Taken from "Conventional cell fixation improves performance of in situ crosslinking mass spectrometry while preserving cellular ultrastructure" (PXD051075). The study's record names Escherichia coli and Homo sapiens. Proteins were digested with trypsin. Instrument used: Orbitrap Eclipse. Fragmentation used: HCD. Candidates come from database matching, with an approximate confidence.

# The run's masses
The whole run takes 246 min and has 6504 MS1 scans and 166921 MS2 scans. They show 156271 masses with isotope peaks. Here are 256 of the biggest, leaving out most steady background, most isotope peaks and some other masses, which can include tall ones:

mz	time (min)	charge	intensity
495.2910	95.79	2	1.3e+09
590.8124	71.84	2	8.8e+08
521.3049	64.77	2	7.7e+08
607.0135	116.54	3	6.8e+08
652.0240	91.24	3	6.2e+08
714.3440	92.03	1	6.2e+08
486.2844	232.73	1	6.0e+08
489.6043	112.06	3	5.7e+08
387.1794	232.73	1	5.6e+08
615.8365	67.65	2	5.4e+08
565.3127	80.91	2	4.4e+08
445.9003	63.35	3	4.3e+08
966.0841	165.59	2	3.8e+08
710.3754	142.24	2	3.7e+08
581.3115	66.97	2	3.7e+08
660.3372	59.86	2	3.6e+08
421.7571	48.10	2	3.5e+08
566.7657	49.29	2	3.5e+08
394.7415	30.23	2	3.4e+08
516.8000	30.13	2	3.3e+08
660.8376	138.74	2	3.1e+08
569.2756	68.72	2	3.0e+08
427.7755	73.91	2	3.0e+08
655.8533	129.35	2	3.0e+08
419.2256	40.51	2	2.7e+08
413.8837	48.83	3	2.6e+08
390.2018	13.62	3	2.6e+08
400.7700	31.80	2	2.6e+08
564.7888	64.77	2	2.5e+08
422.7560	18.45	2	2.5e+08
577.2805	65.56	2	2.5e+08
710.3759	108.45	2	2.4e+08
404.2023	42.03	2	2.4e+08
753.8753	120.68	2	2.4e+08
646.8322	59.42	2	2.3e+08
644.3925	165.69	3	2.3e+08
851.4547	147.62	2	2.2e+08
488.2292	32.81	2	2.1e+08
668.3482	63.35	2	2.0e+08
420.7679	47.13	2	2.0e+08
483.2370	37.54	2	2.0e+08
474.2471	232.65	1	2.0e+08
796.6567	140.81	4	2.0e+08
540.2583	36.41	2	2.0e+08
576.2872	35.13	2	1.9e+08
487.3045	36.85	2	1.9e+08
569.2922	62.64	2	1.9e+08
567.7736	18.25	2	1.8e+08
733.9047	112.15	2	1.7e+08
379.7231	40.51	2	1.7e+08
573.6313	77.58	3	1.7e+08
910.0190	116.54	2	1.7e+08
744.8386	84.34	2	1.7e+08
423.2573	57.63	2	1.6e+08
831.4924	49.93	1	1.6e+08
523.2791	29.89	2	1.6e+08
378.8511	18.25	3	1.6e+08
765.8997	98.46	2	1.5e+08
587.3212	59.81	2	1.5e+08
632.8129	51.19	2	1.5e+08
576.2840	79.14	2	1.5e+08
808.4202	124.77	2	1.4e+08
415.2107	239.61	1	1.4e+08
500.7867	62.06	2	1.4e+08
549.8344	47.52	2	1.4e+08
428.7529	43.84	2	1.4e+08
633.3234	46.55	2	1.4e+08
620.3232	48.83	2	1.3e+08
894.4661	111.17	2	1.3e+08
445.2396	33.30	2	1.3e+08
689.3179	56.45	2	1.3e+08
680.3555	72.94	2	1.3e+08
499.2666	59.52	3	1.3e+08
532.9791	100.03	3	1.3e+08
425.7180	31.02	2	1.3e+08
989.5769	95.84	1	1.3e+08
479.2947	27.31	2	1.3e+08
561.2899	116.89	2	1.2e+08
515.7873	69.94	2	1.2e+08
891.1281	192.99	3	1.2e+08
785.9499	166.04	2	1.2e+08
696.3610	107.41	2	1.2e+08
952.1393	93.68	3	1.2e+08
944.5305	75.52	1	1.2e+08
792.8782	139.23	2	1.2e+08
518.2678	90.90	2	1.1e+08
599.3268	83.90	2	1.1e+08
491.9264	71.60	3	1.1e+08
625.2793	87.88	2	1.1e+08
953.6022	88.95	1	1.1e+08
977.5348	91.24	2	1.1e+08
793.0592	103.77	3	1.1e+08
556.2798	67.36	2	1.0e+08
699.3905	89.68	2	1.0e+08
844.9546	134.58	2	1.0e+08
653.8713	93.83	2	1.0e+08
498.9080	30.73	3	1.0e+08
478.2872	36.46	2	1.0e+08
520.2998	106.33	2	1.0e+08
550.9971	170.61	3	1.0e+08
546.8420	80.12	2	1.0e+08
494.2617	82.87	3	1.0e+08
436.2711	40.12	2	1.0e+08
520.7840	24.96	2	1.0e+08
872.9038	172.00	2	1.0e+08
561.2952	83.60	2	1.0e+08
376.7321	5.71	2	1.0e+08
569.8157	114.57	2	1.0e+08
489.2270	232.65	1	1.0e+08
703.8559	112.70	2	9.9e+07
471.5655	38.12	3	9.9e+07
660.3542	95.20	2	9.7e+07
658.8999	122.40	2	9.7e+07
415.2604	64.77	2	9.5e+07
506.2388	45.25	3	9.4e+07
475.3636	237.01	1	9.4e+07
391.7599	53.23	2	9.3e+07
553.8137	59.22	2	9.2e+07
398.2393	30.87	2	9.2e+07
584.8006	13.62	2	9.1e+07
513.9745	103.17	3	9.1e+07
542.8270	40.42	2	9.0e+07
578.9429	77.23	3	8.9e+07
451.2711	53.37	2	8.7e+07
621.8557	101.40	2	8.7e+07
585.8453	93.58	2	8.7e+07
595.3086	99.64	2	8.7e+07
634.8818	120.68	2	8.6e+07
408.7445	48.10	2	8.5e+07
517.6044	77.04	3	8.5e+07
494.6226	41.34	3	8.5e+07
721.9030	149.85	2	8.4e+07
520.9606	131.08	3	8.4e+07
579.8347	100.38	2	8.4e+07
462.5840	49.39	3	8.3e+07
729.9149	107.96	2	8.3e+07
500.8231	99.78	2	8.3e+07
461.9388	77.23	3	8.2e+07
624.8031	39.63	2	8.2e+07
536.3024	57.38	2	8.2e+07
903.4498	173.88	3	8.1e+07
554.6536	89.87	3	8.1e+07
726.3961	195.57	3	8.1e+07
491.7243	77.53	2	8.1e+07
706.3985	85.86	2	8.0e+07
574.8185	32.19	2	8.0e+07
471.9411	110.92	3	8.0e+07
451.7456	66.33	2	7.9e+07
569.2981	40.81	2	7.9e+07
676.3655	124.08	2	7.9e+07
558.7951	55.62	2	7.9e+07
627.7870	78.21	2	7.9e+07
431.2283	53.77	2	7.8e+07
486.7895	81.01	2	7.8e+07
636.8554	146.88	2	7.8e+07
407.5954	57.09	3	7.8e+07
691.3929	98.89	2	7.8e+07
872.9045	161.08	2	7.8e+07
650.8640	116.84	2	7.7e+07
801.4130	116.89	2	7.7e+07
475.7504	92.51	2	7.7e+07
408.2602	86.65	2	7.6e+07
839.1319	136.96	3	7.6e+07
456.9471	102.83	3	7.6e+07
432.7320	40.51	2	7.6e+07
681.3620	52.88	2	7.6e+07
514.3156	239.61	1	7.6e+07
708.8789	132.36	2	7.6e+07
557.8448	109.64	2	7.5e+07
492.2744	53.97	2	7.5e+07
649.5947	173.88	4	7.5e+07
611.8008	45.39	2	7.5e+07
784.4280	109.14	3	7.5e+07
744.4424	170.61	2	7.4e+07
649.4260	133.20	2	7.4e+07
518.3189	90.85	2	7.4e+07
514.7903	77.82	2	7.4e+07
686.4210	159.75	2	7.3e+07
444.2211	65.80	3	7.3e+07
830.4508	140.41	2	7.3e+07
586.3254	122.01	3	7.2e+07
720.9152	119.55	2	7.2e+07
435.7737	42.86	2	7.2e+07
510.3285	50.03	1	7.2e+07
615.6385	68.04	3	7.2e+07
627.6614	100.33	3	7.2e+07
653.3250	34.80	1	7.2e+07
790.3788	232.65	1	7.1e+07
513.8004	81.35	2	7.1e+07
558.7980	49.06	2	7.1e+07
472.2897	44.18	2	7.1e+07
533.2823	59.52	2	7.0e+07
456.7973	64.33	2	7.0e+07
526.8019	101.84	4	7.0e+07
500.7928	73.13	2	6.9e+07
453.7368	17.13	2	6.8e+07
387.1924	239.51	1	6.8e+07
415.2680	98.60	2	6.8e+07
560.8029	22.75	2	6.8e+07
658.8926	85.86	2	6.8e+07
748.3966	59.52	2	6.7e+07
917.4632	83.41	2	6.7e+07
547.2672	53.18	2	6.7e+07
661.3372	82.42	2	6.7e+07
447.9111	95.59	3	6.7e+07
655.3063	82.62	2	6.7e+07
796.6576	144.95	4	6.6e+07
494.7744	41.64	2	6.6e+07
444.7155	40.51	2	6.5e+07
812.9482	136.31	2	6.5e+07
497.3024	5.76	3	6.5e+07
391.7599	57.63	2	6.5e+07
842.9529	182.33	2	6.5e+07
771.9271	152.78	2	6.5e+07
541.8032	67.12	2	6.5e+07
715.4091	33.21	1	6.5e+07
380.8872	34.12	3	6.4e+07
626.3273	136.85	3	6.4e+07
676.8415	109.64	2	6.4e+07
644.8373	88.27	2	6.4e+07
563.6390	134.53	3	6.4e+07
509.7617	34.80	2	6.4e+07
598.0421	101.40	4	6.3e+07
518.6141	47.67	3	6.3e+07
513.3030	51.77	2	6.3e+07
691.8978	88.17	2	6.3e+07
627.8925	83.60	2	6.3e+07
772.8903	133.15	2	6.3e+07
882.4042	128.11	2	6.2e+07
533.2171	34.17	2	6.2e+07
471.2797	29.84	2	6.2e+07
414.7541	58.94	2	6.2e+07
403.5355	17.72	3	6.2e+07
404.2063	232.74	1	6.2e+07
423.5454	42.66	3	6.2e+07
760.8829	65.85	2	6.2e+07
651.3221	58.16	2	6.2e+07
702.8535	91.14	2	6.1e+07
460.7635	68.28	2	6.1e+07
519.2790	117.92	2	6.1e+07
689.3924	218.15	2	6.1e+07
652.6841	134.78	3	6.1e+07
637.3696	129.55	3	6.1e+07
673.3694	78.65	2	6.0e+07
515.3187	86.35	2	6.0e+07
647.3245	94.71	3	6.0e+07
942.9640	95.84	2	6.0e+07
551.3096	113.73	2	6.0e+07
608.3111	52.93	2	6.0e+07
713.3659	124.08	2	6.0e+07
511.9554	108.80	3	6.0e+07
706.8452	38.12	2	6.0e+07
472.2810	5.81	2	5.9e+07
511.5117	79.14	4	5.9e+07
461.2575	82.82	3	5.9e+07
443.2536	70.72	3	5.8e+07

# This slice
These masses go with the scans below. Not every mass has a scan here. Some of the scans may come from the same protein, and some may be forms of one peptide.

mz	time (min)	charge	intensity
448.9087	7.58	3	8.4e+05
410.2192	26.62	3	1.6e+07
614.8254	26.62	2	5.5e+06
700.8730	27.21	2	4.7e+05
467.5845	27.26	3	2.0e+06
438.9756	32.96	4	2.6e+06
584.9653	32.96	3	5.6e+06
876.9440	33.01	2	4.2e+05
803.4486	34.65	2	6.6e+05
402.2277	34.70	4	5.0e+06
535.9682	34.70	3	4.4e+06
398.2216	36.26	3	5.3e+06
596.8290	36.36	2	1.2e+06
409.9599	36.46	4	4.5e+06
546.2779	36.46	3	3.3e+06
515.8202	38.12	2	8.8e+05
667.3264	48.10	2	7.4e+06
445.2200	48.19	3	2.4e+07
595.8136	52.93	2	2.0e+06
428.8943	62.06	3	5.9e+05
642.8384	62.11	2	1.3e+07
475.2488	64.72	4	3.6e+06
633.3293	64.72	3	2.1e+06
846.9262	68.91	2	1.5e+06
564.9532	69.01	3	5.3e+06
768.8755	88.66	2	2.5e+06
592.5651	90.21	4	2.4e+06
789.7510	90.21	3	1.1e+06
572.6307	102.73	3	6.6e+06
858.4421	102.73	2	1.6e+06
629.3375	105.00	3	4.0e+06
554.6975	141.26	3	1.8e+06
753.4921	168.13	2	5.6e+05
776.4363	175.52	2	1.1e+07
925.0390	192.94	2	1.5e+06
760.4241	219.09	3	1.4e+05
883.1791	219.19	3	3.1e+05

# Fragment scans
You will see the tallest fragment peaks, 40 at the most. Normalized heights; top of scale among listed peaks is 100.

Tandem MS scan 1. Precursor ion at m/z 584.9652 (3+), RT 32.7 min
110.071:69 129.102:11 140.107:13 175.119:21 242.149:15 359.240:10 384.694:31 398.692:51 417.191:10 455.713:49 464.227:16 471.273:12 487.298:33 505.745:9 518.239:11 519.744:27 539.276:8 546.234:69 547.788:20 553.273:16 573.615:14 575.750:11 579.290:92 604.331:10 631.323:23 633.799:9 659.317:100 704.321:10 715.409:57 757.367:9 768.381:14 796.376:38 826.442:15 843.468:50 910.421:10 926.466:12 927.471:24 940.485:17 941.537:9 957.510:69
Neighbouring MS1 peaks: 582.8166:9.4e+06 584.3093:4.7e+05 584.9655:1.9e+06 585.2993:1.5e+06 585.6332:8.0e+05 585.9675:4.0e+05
Assigned peaks:
175.12 y1 +R
359.24 y2 +K(prop)
487.30 y3 +Q
715.41 y5 +EV
843.47 y6 +Q
957.51 y7 +N
547.79 y8^2+ +H
604.33 y9^2+ +L
417.19 b3 +RME
546.23 b4 +E
659.32 b5 +L
796.38 b6 +H
398.69 b6^2+
910.42 b7 +N
455.71 b7^2+
519.74 b8^2+ +Q
633.80 b10^2+ +EV
826.44 y6-NH3
940.49 y7-NH3
539.28 y8-NH3^2+
575.75 b9-NH3^2+
518.24 a4
631.32 a5
768.38 a6
579.29 p-NH3^3+
110.07 imm(H)
Interpretation: RMEELHNQEVQK(prop)R, 90%
Protein: Non-POU domain-containing octamer-binding protein (NONO, Q15233)

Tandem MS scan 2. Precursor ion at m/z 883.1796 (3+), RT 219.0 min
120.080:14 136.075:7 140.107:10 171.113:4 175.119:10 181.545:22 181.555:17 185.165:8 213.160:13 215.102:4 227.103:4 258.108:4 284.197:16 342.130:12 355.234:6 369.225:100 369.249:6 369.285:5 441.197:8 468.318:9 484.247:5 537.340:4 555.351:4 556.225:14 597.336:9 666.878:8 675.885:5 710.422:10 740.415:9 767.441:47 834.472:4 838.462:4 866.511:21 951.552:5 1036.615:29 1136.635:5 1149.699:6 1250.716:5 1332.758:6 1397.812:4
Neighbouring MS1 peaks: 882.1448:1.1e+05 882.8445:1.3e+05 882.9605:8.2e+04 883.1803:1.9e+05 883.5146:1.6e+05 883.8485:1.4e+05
Assigned peaks:
175.12 y1 +R
834.47 y15^2+
171.11 b2 +AV
284.20 b3 +L
355.23 b4 +A
838.46 y6-NH3
Interpretation: AVLAGSLLGPTSRSAALLGGRWLQPR, 60%
Protein: Large ribosomal subunit protein bL34m (MRPL34, Q9BQ48), if the peptide is right

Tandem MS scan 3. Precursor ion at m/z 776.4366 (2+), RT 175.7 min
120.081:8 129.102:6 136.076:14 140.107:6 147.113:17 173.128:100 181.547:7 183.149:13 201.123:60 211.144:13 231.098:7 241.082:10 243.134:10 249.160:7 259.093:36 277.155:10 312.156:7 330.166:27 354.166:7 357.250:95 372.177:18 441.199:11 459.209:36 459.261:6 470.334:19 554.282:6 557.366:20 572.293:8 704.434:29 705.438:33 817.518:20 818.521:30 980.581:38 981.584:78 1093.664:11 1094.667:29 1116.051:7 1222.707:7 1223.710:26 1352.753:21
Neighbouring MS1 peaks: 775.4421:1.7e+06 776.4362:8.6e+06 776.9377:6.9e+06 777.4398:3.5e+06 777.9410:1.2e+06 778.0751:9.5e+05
Assigned peaks:
147.11 y1 +K
357.25 y3 +PI
470.33 y4 +L
557.37 y5 +S
704.43 y6 +F
817.52 y7 +L
980.58 y8 +Y
1093.66 y9 +I
1222.71 y10 +E
201.12 b2 +SL
330.17 b3 +E
459.21 b4 +E
572.29 b5 +I
129.10 y1-H2O
312.16 b3-H2O
441.20 b4-H2O
554.28 b5-H2O
173.13 a2
183.15 int LP-CO
211.14 int LP
231.10 int EE-CO
241.08 int EE-H2O
243.13 int LE
249.16 int IY-CO
259.09 int EE
277.16 int IY
354.17 int LEE-H2O
372.18 int LEE
120.08 imm(F)
136.08 imm(Y)
Interpretation: SLEEIYLFSLPIK, 99%
Protein: Small ribosomal subunit protein uS5 (RPS2, P15880)

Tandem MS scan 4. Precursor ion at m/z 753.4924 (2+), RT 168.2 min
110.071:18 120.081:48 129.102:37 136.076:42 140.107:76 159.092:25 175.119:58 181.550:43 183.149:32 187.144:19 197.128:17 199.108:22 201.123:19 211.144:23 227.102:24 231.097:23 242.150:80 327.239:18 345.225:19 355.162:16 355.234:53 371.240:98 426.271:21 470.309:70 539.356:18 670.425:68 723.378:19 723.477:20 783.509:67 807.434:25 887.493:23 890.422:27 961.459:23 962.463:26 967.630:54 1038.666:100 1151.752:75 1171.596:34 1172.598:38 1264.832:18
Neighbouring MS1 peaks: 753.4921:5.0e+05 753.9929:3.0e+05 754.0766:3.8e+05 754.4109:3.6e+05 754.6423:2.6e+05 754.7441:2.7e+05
Assigned peaks:
175.12 y1 +R
371.24 y3 +PV
470.31 y4 +V
670.43 y6 +SI
783.51 y7 +L
967.63 y8 +K(prop)
1038.67 y9 +A
1151.75 y10 +L
1264.83 y11 +I
242.15 b3 +GAI
355.23 b4 +I
539.36 b6 +LA
723.48 b7 +K(prop)
327.24 a4
197.13 int VP
201.12 int LS
Interpretation: GAIILAK(prop)LSIVPVR, 90%
Protein: Small ribosomal subunit protein uS5 (RPS2, P15880)

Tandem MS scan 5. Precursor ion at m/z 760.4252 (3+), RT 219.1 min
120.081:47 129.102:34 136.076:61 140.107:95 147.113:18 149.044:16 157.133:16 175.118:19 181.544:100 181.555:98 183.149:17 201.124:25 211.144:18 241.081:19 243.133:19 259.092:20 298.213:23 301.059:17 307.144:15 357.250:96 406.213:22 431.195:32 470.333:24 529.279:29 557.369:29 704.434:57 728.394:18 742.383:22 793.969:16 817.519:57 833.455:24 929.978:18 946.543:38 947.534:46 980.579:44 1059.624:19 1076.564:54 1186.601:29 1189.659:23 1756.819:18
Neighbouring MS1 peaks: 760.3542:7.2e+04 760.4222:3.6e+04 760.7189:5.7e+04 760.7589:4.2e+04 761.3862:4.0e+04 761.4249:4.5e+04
Compared with scan 3, the neutral mass is about 727.40 Da heavier. Shared peaks include scan 3's y1, y3, y4, y5, y6, y7 and y8. Moved by the same mass: that scan's b4 to 1186.60 (b9 here).
Assigned peaks:
147.11 y1 +K
357.25 y3 +PI
470.33 y4 +L
557.37 y5 +S
704.43 y6 +F
817.52 y7 +L
980.58 y8 +Y
431.20 b3 +DMK(prop)
728.39 b5 +IK(prop)
529.28 b8^2+ +SLE
1186.60 b9 +E
129.10 y1-H2O
120.08 imm(F)
136.08 imm(Y)
Interpretation: DMK(prop)IK(prop)SLEEIYLFSLPIK, 90%
Protein: Small ribosomal subunit protein uS5 (RPS2, P15880)

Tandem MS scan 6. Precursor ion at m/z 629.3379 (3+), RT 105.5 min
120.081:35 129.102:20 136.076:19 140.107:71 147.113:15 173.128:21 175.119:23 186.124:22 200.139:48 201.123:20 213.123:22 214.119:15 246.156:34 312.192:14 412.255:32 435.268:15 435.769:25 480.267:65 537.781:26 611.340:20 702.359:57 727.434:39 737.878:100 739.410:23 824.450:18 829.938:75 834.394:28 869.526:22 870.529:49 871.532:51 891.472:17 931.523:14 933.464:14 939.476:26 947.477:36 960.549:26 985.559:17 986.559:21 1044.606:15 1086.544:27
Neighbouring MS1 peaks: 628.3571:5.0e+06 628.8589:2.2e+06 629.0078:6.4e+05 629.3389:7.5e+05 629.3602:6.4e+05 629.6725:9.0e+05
Assigned peaks:
147.11 y1 +K
739.41 y7
933.46 b7
129.10 y1-H2O
120.08 imm(F)
136.08 imm(Y)
Interpretation: IHVC(cam)LYFITPTGHSLK, 40%
Protein: Septin-8 (SEPTIN8, Q92599), if the peptide is right

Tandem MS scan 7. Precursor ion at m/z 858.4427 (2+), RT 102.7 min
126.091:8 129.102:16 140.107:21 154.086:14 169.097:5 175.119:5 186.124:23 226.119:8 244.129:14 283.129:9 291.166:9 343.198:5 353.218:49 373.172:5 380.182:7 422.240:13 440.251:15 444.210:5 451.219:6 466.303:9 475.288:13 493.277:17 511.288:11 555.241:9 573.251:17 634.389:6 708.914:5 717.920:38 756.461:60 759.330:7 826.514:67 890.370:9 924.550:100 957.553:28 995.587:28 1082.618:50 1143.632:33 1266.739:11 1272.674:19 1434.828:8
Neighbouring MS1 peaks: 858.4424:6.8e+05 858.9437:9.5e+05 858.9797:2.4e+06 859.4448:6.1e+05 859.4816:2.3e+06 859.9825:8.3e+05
Assigned peaks:
175.12 y1 +R
826.51 y7
957.55 y8 +M
1143.63 y9 +W
1272.67 y10 +E
444.21 b4
573.25 b5 +E
759.33 b6 +W
890.37 b7 +M
555.24 b5-H2O
373.17 int EDK
Interpretation: AEDKEWMPVTK(prop)LGR, 35%
Protein: Small ribosomal subunit protein uS5 (RPS2, P15880), if the peptide is right

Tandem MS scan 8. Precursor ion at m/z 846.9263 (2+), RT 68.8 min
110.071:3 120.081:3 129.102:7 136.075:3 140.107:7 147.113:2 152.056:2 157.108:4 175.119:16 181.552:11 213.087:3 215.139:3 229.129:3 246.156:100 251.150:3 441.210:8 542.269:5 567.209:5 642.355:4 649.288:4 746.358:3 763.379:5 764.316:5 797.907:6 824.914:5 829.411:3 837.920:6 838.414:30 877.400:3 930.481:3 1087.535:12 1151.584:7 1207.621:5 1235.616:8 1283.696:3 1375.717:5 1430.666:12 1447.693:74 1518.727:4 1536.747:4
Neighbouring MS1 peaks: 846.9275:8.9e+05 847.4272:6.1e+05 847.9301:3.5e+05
Assigned peaks:
175.12 y1 +R
246.16 y2 +A
763.38 y7
1151.58 y10 +GFK(prop)
1536.75 y13 +QQE
542.27 b4
746.36 b6 +GF
930.48 b7 +K(prop)
1235.62 b10 +GTF
1447.69 b12 +PD
1518.73 b13 +A
157.11 y1-H2O
229.13 y2-NH3
441.21 y4-NH3
1430.67 b12-NH3
1207.62 a10
837.92 p-H2O^2+
838.41 p-NH3^2+
213.09 int PD
120.08 imm(F)
Interpretation: RQQEGFK(prop)GTFPDAR, 90%
Protein: Non-POU domain-containing octamer-binding protein (NONO, Q15233)

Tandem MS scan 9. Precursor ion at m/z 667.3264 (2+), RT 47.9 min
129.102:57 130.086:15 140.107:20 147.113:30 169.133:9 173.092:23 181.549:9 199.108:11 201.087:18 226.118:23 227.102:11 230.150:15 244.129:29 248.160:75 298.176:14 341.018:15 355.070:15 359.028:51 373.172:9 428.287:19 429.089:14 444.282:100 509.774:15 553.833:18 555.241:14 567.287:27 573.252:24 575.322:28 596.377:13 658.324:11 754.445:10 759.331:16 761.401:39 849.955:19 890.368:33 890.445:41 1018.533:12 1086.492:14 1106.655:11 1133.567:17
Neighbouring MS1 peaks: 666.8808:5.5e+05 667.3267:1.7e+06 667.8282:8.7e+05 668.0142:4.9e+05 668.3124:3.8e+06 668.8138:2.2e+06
Assigned peaks:
147.11 y1 +K
248.16 y2 +T
444.28 y4 +PV
575.32 y5 +M
761.40 y6 +W
890.45 y7 +E
1018.53 y8 +K
509.77 y8^2+
1133.57 y9 +D
567.29 y9^2+
201.09 b2 +AE
573.25 b5 +DKE
759.33 b6 +W
890.37 b7 +M
1086.49 b9 +PV
129.10 y1-H2O
130.09 y1-NH3
230.15 y2-H2O
555.24 b5-H2O
173.09 a2
658.32 p-H2O^2+
244.13 int DK
298.18 int PVT
373.17 int EDK
Interpretation: AEDKEWMPVTK, 99%
Protein: Small ribosomal subunit protein uS5 (RPS2, P15880)

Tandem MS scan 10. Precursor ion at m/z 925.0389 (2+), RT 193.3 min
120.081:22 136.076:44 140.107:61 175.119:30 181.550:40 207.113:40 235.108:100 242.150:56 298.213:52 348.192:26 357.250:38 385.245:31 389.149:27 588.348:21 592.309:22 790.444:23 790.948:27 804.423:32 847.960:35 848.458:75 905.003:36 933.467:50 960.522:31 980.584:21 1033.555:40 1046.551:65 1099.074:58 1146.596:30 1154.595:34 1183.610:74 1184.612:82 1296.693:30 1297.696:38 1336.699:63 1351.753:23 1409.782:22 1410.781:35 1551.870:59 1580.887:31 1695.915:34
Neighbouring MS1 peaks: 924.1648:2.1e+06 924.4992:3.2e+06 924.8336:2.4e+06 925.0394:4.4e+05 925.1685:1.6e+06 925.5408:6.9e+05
Assigned peaks:
357.25 y3 +PIK
980.58 y8
1351.75 y11 +EEI
1551.87 y13 +SL
298.21 b2 +IK(prop)
385.25 b3 +S
120.08 imm(F)
136.08 imm(Y)
Interpretation: IK(prop)SLEEIYLFSLPIK, 40%
Protein: Small ribosomal subunit protein uS5 (RPS2, P15880), if the peptide is right

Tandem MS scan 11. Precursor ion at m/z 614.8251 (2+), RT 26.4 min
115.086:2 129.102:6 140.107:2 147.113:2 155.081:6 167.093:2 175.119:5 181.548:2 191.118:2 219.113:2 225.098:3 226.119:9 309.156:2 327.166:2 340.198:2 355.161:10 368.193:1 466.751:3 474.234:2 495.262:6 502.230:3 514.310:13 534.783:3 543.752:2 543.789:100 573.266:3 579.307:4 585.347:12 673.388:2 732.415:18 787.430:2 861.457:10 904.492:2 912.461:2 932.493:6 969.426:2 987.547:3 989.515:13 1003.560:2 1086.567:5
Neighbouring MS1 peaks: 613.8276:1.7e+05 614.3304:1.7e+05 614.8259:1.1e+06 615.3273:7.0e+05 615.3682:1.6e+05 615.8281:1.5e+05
Assigned peaks:
175.12 y1 +R
514.31 y4 +PNK
585.35 y5 +A
732.42 y6 +F
861.46 y7 +E
932.49 y8 +A
466.75 y8^2+
989.52 y9 +G
495.26 y9^2+
1086.57 y10 +P
543.79 y10^2+
579.31 y11^2+ +A
368.19 b5
534.78 y10-H2O^2+
115.09 a2
340.20 a5
155.08 int PG
191.12 int FA-CO
219.11 int FA
226.12 int APG
355.16 int PGAE
502.23 int PGAEF
573.27 int PGAEFA
Interpretation: AAPGAEFAPNKR, 99%
Protein: Non-POU domain-containing octamer-binding protein (NONO, Q15233)

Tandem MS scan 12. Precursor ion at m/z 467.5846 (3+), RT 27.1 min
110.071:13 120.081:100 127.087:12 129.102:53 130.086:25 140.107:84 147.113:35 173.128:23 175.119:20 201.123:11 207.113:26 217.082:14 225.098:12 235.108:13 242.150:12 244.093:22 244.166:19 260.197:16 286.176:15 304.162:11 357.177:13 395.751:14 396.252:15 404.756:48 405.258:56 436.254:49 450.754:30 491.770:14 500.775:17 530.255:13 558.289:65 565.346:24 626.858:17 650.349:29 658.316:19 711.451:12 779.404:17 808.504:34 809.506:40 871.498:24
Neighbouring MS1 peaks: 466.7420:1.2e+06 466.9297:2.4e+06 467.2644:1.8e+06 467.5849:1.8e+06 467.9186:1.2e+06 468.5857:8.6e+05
Assigned peaks:
147.11 y1 +K
260.20 y2 +L
871.50 y7
436.25 y7^2+
500.78 y8^2+ +E
558.29 y9^2+ +D
650.35 y10^2+ +K(prop)
286.18 b2 +TK(prop)
129.10 y1-H2O
130.09 y1-NH3
491.77 y8-H2O^2+
Interpretation: TK(prop)DEPQRETLK, 90%
Protein: CD9 antigen (CD9, P21926)

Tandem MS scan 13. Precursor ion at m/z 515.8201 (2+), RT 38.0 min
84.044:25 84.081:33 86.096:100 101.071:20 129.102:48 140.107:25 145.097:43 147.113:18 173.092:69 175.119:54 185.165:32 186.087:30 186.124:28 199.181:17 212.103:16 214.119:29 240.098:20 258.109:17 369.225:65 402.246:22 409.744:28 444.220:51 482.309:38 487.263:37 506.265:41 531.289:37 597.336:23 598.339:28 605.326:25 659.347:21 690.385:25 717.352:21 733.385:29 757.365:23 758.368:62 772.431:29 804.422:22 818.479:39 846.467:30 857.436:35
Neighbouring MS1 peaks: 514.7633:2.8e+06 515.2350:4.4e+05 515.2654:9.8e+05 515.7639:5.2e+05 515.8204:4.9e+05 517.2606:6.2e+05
Assigned peaks:
147.11 y1 +K
690.39 y5
818.48 y6 +K
409.74 y6^2+
129.10 y1-H2O
185.17 a2
84.08 imm(K-NH3)
86.10 imm(L/I)
Interpretation: LVKDMK(prop)IK, 35%
Protein: Small ribosomal subunit protein uS5 (RPS2, P15880), if the peptide is right

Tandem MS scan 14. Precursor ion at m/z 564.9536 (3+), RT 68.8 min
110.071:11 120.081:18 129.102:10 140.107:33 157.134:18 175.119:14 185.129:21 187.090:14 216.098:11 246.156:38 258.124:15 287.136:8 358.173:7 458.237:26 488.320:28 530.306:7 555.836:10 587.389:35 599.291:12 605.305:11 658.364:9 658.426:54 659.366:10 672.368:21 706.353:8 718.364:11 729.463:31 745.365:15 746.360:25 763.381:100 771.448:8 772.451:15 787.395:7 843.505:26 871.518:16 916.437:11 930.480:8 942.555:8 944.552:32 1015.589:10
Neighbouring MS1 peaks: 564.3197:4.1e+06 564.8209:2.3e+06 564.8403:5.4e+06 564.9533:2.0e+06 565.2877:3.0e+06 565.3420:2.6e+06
Same neutral mass as scan 8, at another charge and at about the same time. The peaks in common include that scan's b6, b7, y1, y2 and y7.
Assigned peaks:
175.12 y1 +R
246.16 y2 +A
458.24 y4 +PD
605.31 y5 +F
706.35 y6 +T
763.38 y7 +G
599.29 b5
746.36 b6 +F
930.48 b7 +K(prop)
745.37 y7-H2O
718.36 a6
120.08 imm(F)
Interpretation: RQQEGFK(prop)GTFPDAR, 90%
Protein: Non-POU domain-containing octamer-binding protein (NONO, Q15233)

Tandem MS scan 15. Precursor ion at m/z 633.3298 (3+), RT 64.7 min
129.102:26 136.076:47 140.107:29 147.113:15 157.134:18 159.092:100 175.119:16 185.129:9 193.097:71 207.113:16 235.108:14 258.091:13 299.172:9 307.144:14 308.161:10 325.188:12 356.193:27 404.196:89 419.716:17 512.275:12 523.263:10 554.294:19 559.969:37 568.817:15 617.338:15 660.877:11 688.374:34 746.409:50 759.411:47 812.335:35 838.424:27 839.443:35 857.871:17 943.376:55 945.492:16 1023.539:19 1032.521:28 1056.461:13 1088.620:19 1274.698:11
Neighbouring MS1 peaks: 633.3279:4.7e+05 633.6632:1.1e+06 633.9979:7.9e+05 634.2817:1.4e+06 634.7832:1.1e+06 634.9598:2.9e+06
Assigned peaks:
147.11 y1 +K
307.14 y2 +C(cam)
404.20 y3 +P
838.42 y7
419.72 y7^2+
1023.54 y9 +GK
512.28 y9^2+
568.82 y10^2+ +I
660.88 y11^2+ +K(prop)
746.41 y13^2+ +GN
839.44 y14^2+ +W
559.97 y14^3+
129.10 y1-H2O
193.10 a2
258.09 int PC(cam)
299.17 int NK(prop)
356.19 int GNK(prop)
136.08 imm(Y)
159.09 imm(W)
Interpretation: GYWGNK(prop)IGKPHTVPC(cam)K, 90%
Protein: Small ribosomal subunit protein uS5 (RPS2, P15880)

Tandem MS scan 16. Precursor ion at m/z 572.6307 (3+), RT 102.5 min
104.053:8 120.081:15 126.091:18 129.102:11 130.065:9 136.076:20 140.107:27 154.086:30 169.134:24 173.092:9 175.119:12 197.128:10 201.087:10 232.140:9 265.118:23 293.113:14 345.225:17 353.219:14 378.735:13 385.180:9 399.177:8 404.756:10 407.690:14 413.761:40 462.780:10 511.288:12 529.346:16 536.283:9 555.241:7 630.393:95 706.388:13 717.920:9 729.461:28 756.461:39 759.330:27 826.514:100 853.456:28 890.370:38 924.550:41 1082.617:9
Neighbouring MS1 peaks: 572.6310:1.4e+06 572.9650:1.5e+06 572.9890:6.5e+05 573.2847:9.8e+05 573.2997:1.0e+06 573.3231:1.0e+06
Against scan 9, the neutral mass is about 382.23 Da heavier. Recurring here: scan 9's b2, b6 and b7. Moved by the same mass: scan 9's y1 to 529.35 (y4 here), y2 to 630.39 (y5 here), y4 to 826.51 (y7 here).
Assigned peaks:
175.12 y1 +R
232.14 y2 +G
345.23 y3 +L
529.35 y4 +K(prop)
630.39 y5 +T
729.46 y6 +V
826.51 y7 +P
413.76 y7^2+
201.09 b2 +AE
759.33 b6
890.37 b7 +M
404.76 y7-H2O^2+
555.24 b5-H2O
173.09 a2
169.13 int PV-CO
197.13 int PV
104.05 imm(M)
Interpretation: AEDKEWMPVTK(prop)LGR, 90%
Protein: Small ribosomal subunit protein uS5 (RPS2, P15880)

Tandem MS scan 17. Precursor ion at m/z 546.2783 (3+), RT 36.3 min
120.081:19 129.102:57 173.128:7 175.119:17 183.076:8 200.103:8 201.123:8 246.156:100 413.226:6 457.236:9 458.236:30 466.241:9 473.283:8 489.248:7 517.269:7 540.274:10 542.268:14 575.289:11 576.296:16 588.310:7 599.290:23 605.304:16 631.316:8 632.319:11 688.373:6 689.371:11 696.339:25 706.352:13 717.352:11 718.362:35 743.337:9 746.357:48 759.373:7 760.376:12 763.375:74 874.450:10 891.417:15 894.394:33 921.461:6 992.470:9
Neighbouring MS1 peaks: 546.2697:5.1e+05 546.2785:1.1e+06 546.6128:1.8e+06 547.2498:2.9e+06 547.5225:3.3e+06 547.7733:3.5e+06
Relative to scan 8, the neutral mass is about 56.02 Da lighter. The peaks in common include that scan's b4, b6, y1, y2 and y7. Moved by the same mass: that scan's b7 to 874.45.
Assigned peaks:
175.12 y1 +R
246.16 y2 +A
458.24 y4 +PD
605.30 y5 +F
706.35 y6 +T
763.38 y7 +G
413.23 b3 +RQQ
542.27 b4 +E
599.29 b5 +G
746.36 b6 +F
874.45 b7 +K
466.24 b8^2+ +G
696.34 b12^2+
457.24 b8-H2O^2+
718.36 a6
540.27 p-H2O^3+
120.08 imm(F)
Interpretation: RQQEGFKGTFPDAR, 99%
Protein: Non-POU domain-containing octamer-binding protein (NONO, Q15233)

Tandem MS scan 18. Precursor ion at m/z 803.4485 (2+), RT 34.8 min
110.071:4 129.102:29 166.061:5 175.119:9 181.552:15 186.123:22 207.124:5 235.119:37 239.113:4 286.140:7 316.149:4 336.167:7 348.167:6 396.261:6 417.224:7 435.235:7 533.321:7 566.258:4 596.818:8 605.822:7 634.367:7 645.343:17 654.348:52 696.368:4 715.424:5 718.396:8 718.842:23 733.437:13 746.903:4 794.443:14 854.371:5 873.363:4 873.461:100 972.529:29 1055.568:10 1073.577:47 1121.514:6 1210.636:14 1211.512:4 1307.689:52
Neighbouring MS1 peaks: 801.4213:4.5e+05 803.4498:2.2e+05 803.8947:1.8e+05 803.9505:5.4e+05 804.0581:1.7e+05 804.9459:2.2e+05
Assigned peaks:
175.12 y1 +R
873.46 y7
972.53 y8 +V
1073.58 y9 +T
1210.64 y10 +H
605.82 y10^2+
1307.69 y11 +P
654.35 y11^2+
718.40 y12^2+ +K
746.90 y13^2+ +G
396.26 b4
533.32 b5 +H
634.37 b6 +T
733.44 b7 +V
1055.57 y9-H2O
596.82 y10-H2O^2+
645.34 y11-H2O^2+
715.42 b7-H2O
794.44 p-H2O^2+
186.12 int GK
207.12 int PH-CO
235.12 int PH
239.11 int HT
336.17 int PHT
435.24 int PHTV
110.07 imm(H)
Interpretation: IGKPHTVPC(cam)K(prop)VTGR, 85%
Protein: Small ribosomal subunit protein uS5 (RPS2, P15880)

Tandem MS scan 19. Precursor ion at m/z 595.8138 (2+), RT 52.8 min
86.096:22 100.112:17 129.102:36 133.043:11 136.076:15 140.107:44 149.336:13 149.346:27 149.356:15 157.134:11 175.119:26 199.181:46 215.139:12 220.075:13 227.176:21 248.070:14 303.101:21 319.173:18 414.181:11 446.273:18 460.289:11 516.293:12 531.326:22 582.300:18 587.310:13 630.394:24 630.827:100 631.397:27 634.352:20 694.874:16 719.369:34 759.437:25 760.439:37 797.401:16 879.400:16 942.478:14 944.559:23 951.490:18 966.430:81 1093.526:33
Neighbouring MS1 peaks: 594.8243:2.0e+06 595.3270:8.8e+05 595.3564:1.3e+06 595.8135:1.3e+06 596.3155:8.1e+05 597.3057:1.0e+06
Assigned peaks:
175.12 y1 +R
460.29 y4 +TAI
531.33 y5 +A
630.39 y6 +V
759.44 y7 +E
248.07 b2 +C(cam)S
414.18 b3-H2O
133.04 a1
220.08 a2
86.10 imm(L/I)
Interpretation: C(cam)SK(prop)EVATAIR, 90%
Protein: Small ribosomal subunit protein uS5 (RPS2, P15880)

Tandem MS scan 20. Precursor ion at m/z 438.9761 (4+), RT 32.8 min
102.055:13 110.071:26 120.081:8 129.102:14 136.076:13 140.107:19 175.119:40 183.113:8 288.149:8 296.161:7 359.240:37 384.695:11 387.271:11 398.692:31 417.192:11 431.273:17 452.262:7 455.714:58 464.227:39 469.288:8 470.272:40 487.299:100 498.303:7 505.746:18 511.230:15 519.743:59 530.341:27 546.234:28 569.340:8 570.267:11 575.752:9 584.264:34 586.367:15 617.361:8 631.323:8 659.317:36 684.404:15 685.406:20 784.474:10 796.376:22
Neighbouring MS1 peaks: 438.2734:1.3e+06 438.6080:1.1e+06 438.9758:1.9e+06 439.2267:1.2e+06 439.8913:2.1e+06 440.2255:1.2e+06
Same neutral mass as scan 1, at another charge and at about the same time. The peaks in common include scan 1's b5, b6, b6^2+, b7^2+, b8^2+, y1, y2 and y3.
Assigned peaks:
175.12 y1 +R
359.24 y2 +K(prop)
487.30 y3 +Q
586.37 y4 +V
288.15 b2 +RM
417.19 b3 +E
546.23 b4 +E
659.32 b5 +L
796.38 b6 +H
398.69 b6^2+
455.71 b7^2+ +N
519.74 b8^2+ +Q
584.26 b9^2+ +E
469.29 y3-H2O
470.27 y3-NH3
569.34 y4-NH3
511.23 b8-NH3^2+
575.75 b9-NH3^2+
631.32 a5
102.06 imm(E)
110.07 imm(H)
Interpretation: RMEELHNQEVQK(prop)R, 90%
Protein: Non-POU domain-containing octamer-binding protein (NONO, Q15233)

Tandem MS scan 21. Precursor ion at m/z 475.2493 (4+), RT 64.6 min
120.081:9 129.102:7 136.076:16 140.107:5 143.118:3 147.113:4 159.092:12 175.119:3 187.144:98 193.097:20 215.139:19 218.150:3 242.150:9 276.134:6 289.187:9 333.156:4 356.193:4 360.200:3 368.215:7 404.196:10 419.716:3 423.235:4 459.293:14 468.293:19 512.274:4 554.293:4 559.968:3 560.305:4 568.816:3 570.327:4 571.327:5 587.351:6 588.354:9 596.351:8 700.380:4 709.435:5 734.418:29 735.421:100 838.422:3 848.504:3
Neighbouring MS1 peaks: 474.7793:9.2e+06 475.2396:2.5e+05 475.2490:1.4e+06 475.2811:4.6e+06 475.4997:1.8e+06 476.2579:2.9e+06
Assigned peaks:
147.11 y1 +K
404.20 y3 +PC(cam)
838.42 y7
419.72 y7^2+
512.27 y9^2+ +GK
568.82 y10^2+ +I
559.97 y14^3+
129.10 y1-H2O
560.31 y10-NH3^2+
193.10 a2
136.08 imm(Y)
159.09 imm(W)
Interpretation: GYWGNK(prop)IGKPHTVPC(cam)K, 35%
Protein: Small ribosomal subunit protein uS5 (RPS2, P15880), if the peptide is right

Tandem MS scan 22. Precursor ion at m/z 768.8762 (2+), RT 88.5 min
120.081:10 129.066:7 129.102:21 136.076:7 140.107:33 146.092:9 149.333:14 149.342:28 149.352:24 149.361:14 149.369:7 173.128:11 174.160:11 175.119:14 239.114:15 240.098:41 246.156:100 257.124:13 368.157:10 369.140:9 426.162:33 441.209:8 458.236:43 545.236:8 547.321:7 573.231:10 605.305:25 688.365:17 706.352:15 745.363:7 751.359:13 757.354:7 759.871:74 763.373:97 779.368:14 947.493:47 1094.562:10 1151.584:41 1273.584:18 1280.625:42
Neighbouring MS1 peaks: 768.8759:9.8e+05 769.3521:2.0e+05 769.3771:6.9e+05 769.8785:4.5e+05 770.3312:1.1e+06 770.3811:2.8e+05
Against scan 8, this peptide measures about 156.10 Da lighter. Recurring here: scan 8's y1, y2, y7 and y10.
Assigned peaks:
175.12 y1 +R
246.16 y2 +A
458.24 y4 +PD
605.31 y5 +F
706.35 y6 +T
763.37 y7 +G
947.49 y8 +K(prop)
1094.56 y9 +F
1151.58 y10 +G
1280.63 y11 +E
257.12 b2 +QQ
441.21 y4-NH3
745.36 y7-H2O
239.11 b2-H2O
240.10 b2-NH3
368.16 b3-H2O
369.14 b3-NH3
426.16 b4-NH3
573.23 b5-NH3
757.35 b6-NH3
1273.58 b11-H2O
759.87 p-H2O^2+
120.08 imm(F)
Interpretation: QQEGFK(prop)GTFPDAR, 90%
Protein: Non-POU domain-containing octamer-binding protein (NONO, Q15233)

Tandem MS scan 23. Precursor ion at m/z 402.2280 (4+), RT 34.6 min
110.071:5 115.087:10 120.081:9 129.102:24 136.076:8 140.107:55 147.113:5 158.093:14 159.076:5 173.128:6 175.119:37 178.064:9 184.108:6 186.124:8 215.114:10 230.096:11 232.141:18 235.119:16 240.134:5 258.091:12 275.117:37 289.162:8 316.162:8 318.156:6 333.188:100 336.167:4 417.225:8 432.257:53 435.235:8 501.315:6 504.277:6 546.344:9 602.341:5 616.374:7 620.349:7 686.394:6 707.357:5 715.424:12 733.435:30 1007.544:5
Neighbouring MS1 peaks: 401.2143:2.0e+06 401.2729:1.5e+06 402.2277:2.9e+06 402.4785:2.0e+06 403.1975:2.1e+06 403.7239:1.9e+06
Assigned peaks:
175.12 y1 +R
232.14 y2 +G
333.19 y3 +T
432.26 y4 +V
616.37 y5 +K(prop)
733.44 b7
158.09 y1-NH3
215.11 y2-NH3
316.16 y3-NH3
715.42 b7-H2O
159.08 int TG
186.12 int GK
230.10 int PC(cam)-CO
235.12 int PH
258.09 int PC(cam)
318.16 int PHT-H2O
336.17 int PHT
435.24 int PHTV
110.07 imm(H)
Interpretation: IGKPHTVPC(cam)K(prop)VTGR, 40%
Protein: Small ribosomal subunit protein uS5 (RPS2, P15880), if the peptide is right

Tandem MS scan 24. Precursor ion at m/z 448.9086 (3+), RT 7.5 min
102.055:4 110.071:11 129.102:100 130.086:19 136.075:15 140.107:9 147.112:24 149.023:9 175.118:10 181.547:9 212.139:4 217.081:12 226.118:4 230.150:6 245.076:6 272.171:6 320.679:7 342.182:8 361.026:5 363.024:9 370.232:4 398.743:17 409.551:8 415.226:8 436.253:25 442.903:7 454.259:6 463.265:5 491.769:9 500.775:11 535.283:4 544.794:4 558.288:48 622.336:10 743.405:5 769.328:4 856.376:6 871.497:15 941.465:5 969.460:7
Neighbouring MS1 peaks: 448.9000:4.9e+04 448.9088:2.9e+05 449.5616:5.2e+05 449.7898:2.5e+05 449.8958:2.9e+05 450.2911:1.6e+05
Compared with scan 12, this peptide measures about 56.03 Da lighter. Recurring here: that scan's y1, y7, y7^2+, y8^2+ and y9^2+. Moved by the same mass, divided by the ion's charge: that scan's b2 to 230.15, y10^2+ to 622.34.
Assigned peaks:
147.11 y1 +K
871.50 y7
436.25 y7^2+
500.78 y8^2+ +E
558.29 y9^2+ +D
622.34 y10^2+ +K
415.23 y10^3+
230.15 b2 +TK
129.10 y1-H2O
130.09 y1-NH3
491.77 y8-H2O^2+
212.14 b2-H2O
442.90 p-H2O^3+
102.06 imm(E)
Interpretation: TKDEPQRETLK, 99%
Protein: CD9 antigen (CD9, P21926)

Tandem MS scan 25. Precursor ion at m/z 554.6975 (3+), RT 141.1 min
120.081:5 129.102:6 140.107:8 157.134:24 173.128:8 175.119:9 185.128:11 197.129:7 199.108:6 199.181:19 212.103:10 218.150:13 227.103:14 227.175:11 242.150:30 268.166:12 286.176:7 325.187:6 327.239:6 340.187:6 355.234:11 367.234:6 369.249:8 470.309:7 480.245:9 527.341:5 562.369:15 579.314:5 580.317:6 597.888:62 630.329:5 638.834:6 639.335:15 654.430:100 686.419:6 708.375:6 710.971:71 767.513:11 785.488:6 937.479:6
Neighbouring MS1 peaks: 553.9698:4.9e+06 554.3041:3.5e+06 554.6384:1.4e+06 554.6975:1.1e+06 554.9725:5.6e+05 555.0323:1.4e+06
Against scan 4, the neutral mass is about 156.10 Da heavier. Shared peaks include scan 4's b3, b4 and y1. Shifted by that mass: that scan's y3 to 527.34 (y4 here).
Assigned peaks:
175.12 y1 +R
527.34 y4 +PVR
470.31 y8^2+
562.37 y9^2+ +K(prop)
597.89 y10^2+ +A
654.43 y11^2+ +L
710.97 y12^2+ +I
767.51 y13^2+ +I
242.15 b3 +GAI
355.23 b4 +I
327.24 a4
157.13 int AI-CO
185.13 int AI
197.13 int VP
199.18 int II-CO
227.18 int II
369.25 int LAK(prop)
Interpretation: GAIILAK(prop)LSIVPVRR, 90%
Protein: Small ribosomal subunit protein uS5 (RPS2, P15880)

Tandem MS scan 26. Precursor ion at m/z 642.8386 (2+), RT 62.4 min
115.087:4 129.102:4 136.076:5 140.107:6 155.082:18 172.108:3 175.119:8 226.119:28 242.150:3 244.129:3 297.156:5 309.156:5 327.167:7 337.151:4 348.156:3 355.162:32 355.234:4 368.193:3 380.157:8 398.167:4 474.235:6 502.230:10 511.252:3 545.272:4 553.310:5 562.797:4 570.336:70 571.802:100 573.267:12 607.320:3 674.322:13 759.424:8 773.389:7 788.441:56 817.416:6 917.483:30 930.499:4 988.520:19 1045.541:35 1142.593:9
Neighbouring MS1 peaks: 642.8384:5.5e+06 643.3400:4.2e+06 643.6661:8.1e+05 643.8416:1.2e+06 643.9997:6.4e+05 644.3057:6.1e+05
Relative to scan 11, the neutral mass is about 56.03 Da heavier. Recurring here: that scan's b5 and y1. Moved by the same mass: that scan's y4 to 570.34, y6 to 788.44, y7 to 917.48, y8 to 988.52, y9 to 1045.54.
Assigned peaks:
175.12 y1 +R
570.34 y4 +PNK(prop)
788.44 y6 +FA
917.48 y7 +E
988.52 y8 +A
1045.54 y9 +G
1142.59 y10 +P
571.80 y10^2+
607.32 y11^2+ +A
297.16 b4
368.19 b5 +A
553.31 y4-NH3
562.80 y10-H2O^2+
115.09 a2
155.08 int PG
226.12 int APG
348.16 int AEF
355.16 int PGAE
502.23 int PGAEF
573.27 int PGAEFA
Interpretation: AAPGAEFAPNK(prop)R, 90%
Protein: Non-POU domain-containing octamer-binding protein (NONO, Q15233)

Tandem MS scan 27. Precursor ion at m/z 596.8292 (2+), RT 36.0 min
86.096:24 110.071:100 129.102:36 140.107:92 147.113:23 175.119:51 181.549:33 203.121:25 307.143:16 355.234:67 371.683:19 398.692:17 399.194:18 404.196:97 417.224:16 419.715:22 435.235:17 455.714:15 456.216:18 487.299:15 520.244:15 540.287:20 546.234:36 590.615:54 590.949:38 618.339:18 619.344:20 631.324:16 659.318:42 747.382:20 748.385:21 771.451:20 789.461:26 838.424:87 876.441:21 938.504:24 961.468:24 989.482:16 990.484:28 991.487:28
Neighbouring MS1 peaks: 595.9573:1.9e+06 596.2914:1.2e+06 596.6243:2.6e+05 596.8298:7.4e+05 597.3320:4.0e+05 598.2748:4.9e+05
Against scan 15, this peptide measures about 705.32 Da lighter. Recurring here: that scan's y1, y2, y3, y7 and y7^2+.
Assigned peaks:
147.11 y1 +K
307.14 y2 +C(cam)
404.20 y3 +P
838.42 y7
419.72 y7^2+
540.29 y9^2+ +GK(prop)
355.23 b3 +IGK(prop)
789.46 b7
129.10 y1-H2O
771.45 b7-H2O
435.24 int PHTV
86.10 imm(L/I)
110.07 imm(H)
Interpretation: IGK(prop)PHTVPC(cam)K, 90%
Protein: Small ribosomal subunit protein uS5 (RPS2, P15880)

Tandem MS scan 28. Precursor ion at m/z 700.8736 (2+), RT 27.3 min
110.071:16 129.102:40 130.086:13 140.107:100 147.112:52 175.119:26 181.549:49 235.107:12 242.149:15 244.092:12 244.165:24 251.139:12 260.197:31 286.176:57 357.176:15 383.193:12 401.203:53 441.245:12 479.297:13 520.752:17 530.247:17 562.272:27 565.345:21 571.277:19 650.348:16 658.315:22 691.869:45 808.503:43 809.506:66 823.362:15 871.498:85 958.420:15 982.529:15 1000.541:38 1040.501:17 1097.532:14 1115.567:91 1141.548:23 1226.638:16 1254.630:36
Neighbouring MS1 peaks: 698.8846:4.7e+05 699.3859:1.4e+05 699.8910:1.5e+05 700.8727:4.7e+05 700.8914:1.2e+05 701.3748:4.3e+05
The same neutral mass as scan 12, at another charge and at about the same time. Recurring here: scan 12's b2, y1, y2, y7 and y10^2+.
Assigned peaks:
147.11 y1 +K
260.20 y2 +L
871.50 y7
1000.54 y8 +E
1115.57 y9 +D
650.35 y10^2+ +K(prop)
286.18 b2 +TK(prop)
401.20 b3 +D
530.25 b4 +E
1040.50 b8
520.75 b8^2+
1141.55 b9 +T
571.28 b9^2+
1254.63 b10 +L
129.10 y1-H2O
130.09 y1-NH3
982.53 y8-H2O
383.19 b3-H2O
562.27 b9-H2O^2+
1226.64 a10
691.87 p-H2O^2+
Interpretation: TK(prop)DEPQRETLK, 90%
Protein: CD9 antigen (CD9, P21926)

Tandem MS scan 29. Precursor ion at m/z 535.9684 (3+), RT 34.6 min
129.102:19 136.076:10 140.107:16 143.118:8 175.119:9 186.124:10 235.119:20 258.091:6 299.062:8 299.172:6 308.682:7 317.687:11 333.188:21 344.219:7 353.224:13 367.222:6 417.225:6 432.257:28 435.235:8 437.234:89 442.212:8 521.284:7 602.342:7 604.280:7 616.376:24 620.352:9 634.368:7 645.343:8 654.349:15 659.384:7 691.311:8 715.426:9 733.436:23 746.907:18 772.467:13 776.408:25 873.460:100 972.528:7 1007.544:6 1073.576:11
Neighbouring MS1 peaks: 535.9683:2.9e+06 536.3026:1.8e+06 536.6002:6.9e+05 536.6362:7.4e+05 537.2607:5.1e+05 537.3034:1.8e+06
The same neutral mass as scan 18, in a different charge state and at about the same time. Shared peaks include scan 18's b6, b7, y1, y7, y8, y9, y11^2+ and y13^2+.
Assigned peaks:
175.12 y1 +R
333.19 y3 +TG
432.26 y4 +V
616.38 y5 +K(prop)
776.41 y6 +C(cam)
873.46 y7 +P
437.23 y7^2+
972.53 y8 +V
1073.58 y9 +T
654.35 y11^2+ +PH
746.91 y13^2+ +GK
634.37 b6
317.69 b6^2+
733.44 b7 +V
367.22 b7^2+
645.34 y11-H2O^2+
308.68 b6-H2O^2+
715.43 b7-H2O
143.12 a2
186.12 int GK
235.12 int PH
258.09 int PC(cam)
435.24 int PHTV
442.21 int PC(cam)K(prop)
Interpretation: IGKPHTVPC(cam)K(prop)VTGR, 90%
Protein: Small ribosomal subunit protein uS5 (RPS2, P15880)

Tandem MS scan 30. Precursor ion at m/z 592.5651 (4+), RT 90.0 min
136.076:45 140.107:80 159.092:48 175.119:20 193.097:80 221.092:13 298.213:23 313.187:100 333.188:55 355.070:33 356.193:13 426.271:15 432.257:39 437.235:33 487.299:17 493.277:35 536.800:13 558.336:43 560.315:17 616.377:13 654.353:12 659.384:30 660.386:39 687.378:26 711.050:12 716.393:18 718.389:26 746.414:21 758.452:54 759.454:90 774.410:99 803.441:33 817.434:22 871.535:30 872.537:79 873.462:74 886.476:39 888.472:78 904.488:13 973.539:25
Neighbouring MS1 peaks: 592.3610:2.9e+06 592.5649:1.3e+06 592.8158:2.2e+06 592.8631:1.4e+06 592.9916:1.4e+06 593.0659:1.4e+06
Assigned peaks:
175.12 y1 +R
333.19 y3 +TG
432.26 y4 +V
616.38 y5 +K(prop)
873.46 y7 +PC(cam)
437.24 y7^2+
654.35 y11^2+
718.39 y12^2+ +K
803.44 y14^2+ +IG
716.39 y18^3+
221.09 b2 +GY
193.10 a2
356.19 int GNK(prop)
136.08 imm(Y)
159.09 imm(W)
Interpretation: GYWGNK(prop)IGKPHTVPC(cam)K(prop)VTGR, 30% or GYWGNKIGK(prop)PHTVPC(cam)K(prop)VTGR, 10%
Same sequence; the site is what is uncertain.
Protein: Small ribosomal subunit protein uS5 (RPS2, P15880), if the peptide is right

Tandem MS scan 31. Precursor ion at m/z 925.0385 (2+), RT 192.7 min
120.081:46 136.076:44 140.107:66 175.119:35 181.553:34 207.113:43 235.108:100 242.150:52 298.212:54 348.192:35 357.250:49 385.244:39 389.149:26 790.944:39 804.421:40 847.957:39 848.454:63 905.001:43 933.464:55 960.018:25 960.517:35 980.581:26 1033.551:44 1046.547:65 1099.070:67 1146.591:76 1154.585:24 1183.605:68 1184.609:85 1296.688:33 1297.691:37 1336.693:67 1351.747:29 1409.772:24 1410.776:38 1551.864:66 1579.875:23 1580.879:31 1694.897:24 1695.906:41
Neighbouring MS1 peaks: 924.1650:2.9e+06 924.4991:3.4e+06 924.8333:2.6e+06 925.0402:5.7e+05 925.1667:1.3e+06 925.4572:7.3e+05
Assigned peaks:
357.25 y3 +PIK
980.58 y8
1351.75 y11 +EEI
1551.86 y13 +SL
298.21 b2 +IK(prop)
385.24 b3 +S
120.08 imm(F)
136.08 imm(Y)
Interpretation: IK(prop)SLEEIYLFSLPIK, 40%
Protein: Small ribosomal subunit protein uS5 (RPS2, P15880), if the peptide is right

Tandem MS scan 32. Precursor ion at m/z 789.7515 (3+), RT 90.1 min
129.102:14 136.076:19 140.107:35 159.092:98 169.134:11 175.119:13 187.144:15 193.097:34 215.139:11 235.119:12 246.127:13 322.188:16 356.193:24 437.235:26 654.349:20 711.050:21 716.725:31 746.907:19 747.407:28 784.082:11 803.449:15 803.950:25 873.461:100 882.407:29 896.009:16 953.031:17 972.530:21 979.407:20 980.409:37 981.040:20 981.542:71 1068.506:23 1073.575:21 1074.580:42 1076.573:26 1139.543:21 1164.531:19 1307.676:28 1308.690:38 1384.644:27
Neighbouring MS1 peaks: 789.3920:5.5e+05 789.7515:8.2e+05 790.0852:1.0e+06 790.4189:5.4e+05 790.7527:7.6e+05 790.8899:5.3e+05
Assigned peaks:
175.12 y1 +R
873.46 y7
437.24 y7^2+
972.53 y8 +V
1073.58 y9 +T
654.35 y11^2+ +PH
746.91 y13^2+ +GK
803.45 y14^2+ +I
981.04 y17^2+ +GNK(prop)
193.10 a2
784.08 p-NH3^3+
235.12 int PH
356.19 int GNK(prop)
136.08 imm(Y)
159.09 imm(W)
747.41 y13^2+ isotope
803.95 y14^2+ isotope
Interpretation: GYWGNK(prop)IGKPHTVPC(cam)K(prop)VTGR, 35%
Protein: Small ribosomal subunit protein uS5 (RPS2, P15880), if the peptide is right

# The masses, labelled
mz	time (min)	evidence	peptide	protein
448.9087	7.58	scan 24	TKDEPQRETLK	CD9
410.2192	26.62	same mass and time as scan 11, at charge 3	AAPGAEFAPNKR	NONO
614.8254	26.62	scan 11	AAPGAEFAPNKR	NONO
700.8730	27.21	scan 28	TK(prop)DEPQRETLK	CD9
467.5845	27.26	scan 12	TK(prop)DEPQRETLK	CD9
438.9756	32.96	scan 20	RMEELHNQEVQK(prop)R	NONO
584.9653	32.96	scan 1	RMEELHNQEVQK(prop)R	NONO
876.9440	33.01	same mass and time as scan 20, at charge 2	RMEELHNQEVQK(prop)R	NONO
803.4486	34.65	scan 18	IGKPHTVPC(cam)K(prop)VTGR	RPS2
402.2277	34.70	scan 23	IGKPHTVPC(cam)K(prop)VTGR (only a guess)	RPS2, if the peptide is right
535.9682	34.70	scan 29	IGKPHTVPC(cam)K(prop)VTGR	RPS2
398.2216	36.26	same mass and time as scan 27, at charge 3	IGK(prop)PHTVPC(cam)K	RPS2
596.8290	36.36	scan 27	IGK(prop)PHTVPC(cam)K	RPS2
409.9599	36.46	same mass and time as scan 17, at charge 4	RQQEGFKGTFPDAR	NONO
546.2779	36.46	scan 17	RQQEGFKGTFPDAR	NONO
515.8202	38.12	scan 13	LVKDMK(prop)IK (only a guess)	RPS2, if the peptide is right
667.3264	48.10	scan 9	AEDKEWMPVTK	RPS2
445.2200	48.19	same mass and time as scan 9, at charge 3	AEDKEWMPVTK	RPS2
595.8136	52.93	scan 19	C(cam)SK(prop)EVATAIR	RPS2
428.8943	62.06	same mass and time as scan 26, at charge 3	AAPGAEFAPNK(prop)R	NONO
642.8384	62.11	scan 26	AAPGAEFAPNK(prop)R	NONO
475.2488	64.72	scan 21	GYWGNK(prop)IGKPHTVPC(cam)K (only a guess)	RPS2, if the peptide is right
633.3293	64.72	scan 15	GYWGNK(prop)IGKPHTVPC(cam)K	RPS2
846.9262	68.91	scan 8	RQQEGFK(prop)GTFPDAR	NONO
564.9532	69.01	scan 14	RQQEGFK(prop)GTFPDAR	NONO
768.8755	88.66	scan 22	QQEGFK(prop)GTFPDAR	NONO
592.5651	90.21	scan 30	GYWGNK(prop)IGKPHTVPC(cam)K(prop)VTGR (only a guess)	RPS2, if the peptide is right
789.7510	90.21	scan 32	GYWGNK(prop)IGKPHTVPC(cam)K(prop)VTGR (only a guess)	RPS2, if the peptide is right
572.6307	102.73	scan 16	AEDKEWMPVTK(prop)LGR	RPS2
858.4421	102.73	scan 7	AEDKEWMPVTK(prop)LGR (only a guess)	RPS2, if the peptide is right
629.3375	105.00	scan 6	IHVC(cam)LYFITPTGHSLK (only a guess)	SEPTIN8, if the peptide is right
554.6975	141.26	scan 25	GAIILAK(prop)LSIVPVRR	RPS2
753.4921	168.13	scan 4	GAIILAK(prop)LSIVPVR	RPS2
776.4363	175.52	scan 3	SLEEIYLFSLPIK	RPS2
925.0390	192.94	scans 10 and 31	IK(prop)SLEEIYLFSLPIK (only a guess)	RPS2, if the peptide is right
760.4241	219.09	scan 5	DMK(prop)IK(prop)SLEEIYLFSLPIK	RPS2
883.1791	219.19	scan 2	AVLAGSLLGPTSRSAALLGGRWLQPR (uncertain)	MRPL34, if the peptide is right

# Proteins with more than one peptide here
- Scans 1, 8, 11, 14, 17, 20, 22 and 26: 4 peptides of Non-POU domain-containing octamer-binding protein (NONO, Q15233). These scans cover residues 325-337, 365-378 and 457-468 of its 471 residues.
- Scans 3, 4, 5, 9, 15, 16, 18, 19, 25, 27 and 29: 10 peptides of Small ribosomal subunit protein uS5 (RPS2, P15880). These scans cover residues 55-68, 72-89 and 143-187 of its 293 residues. Scans 7, 10, 13, 21, 23, 30, 31 and 32 may belong here too.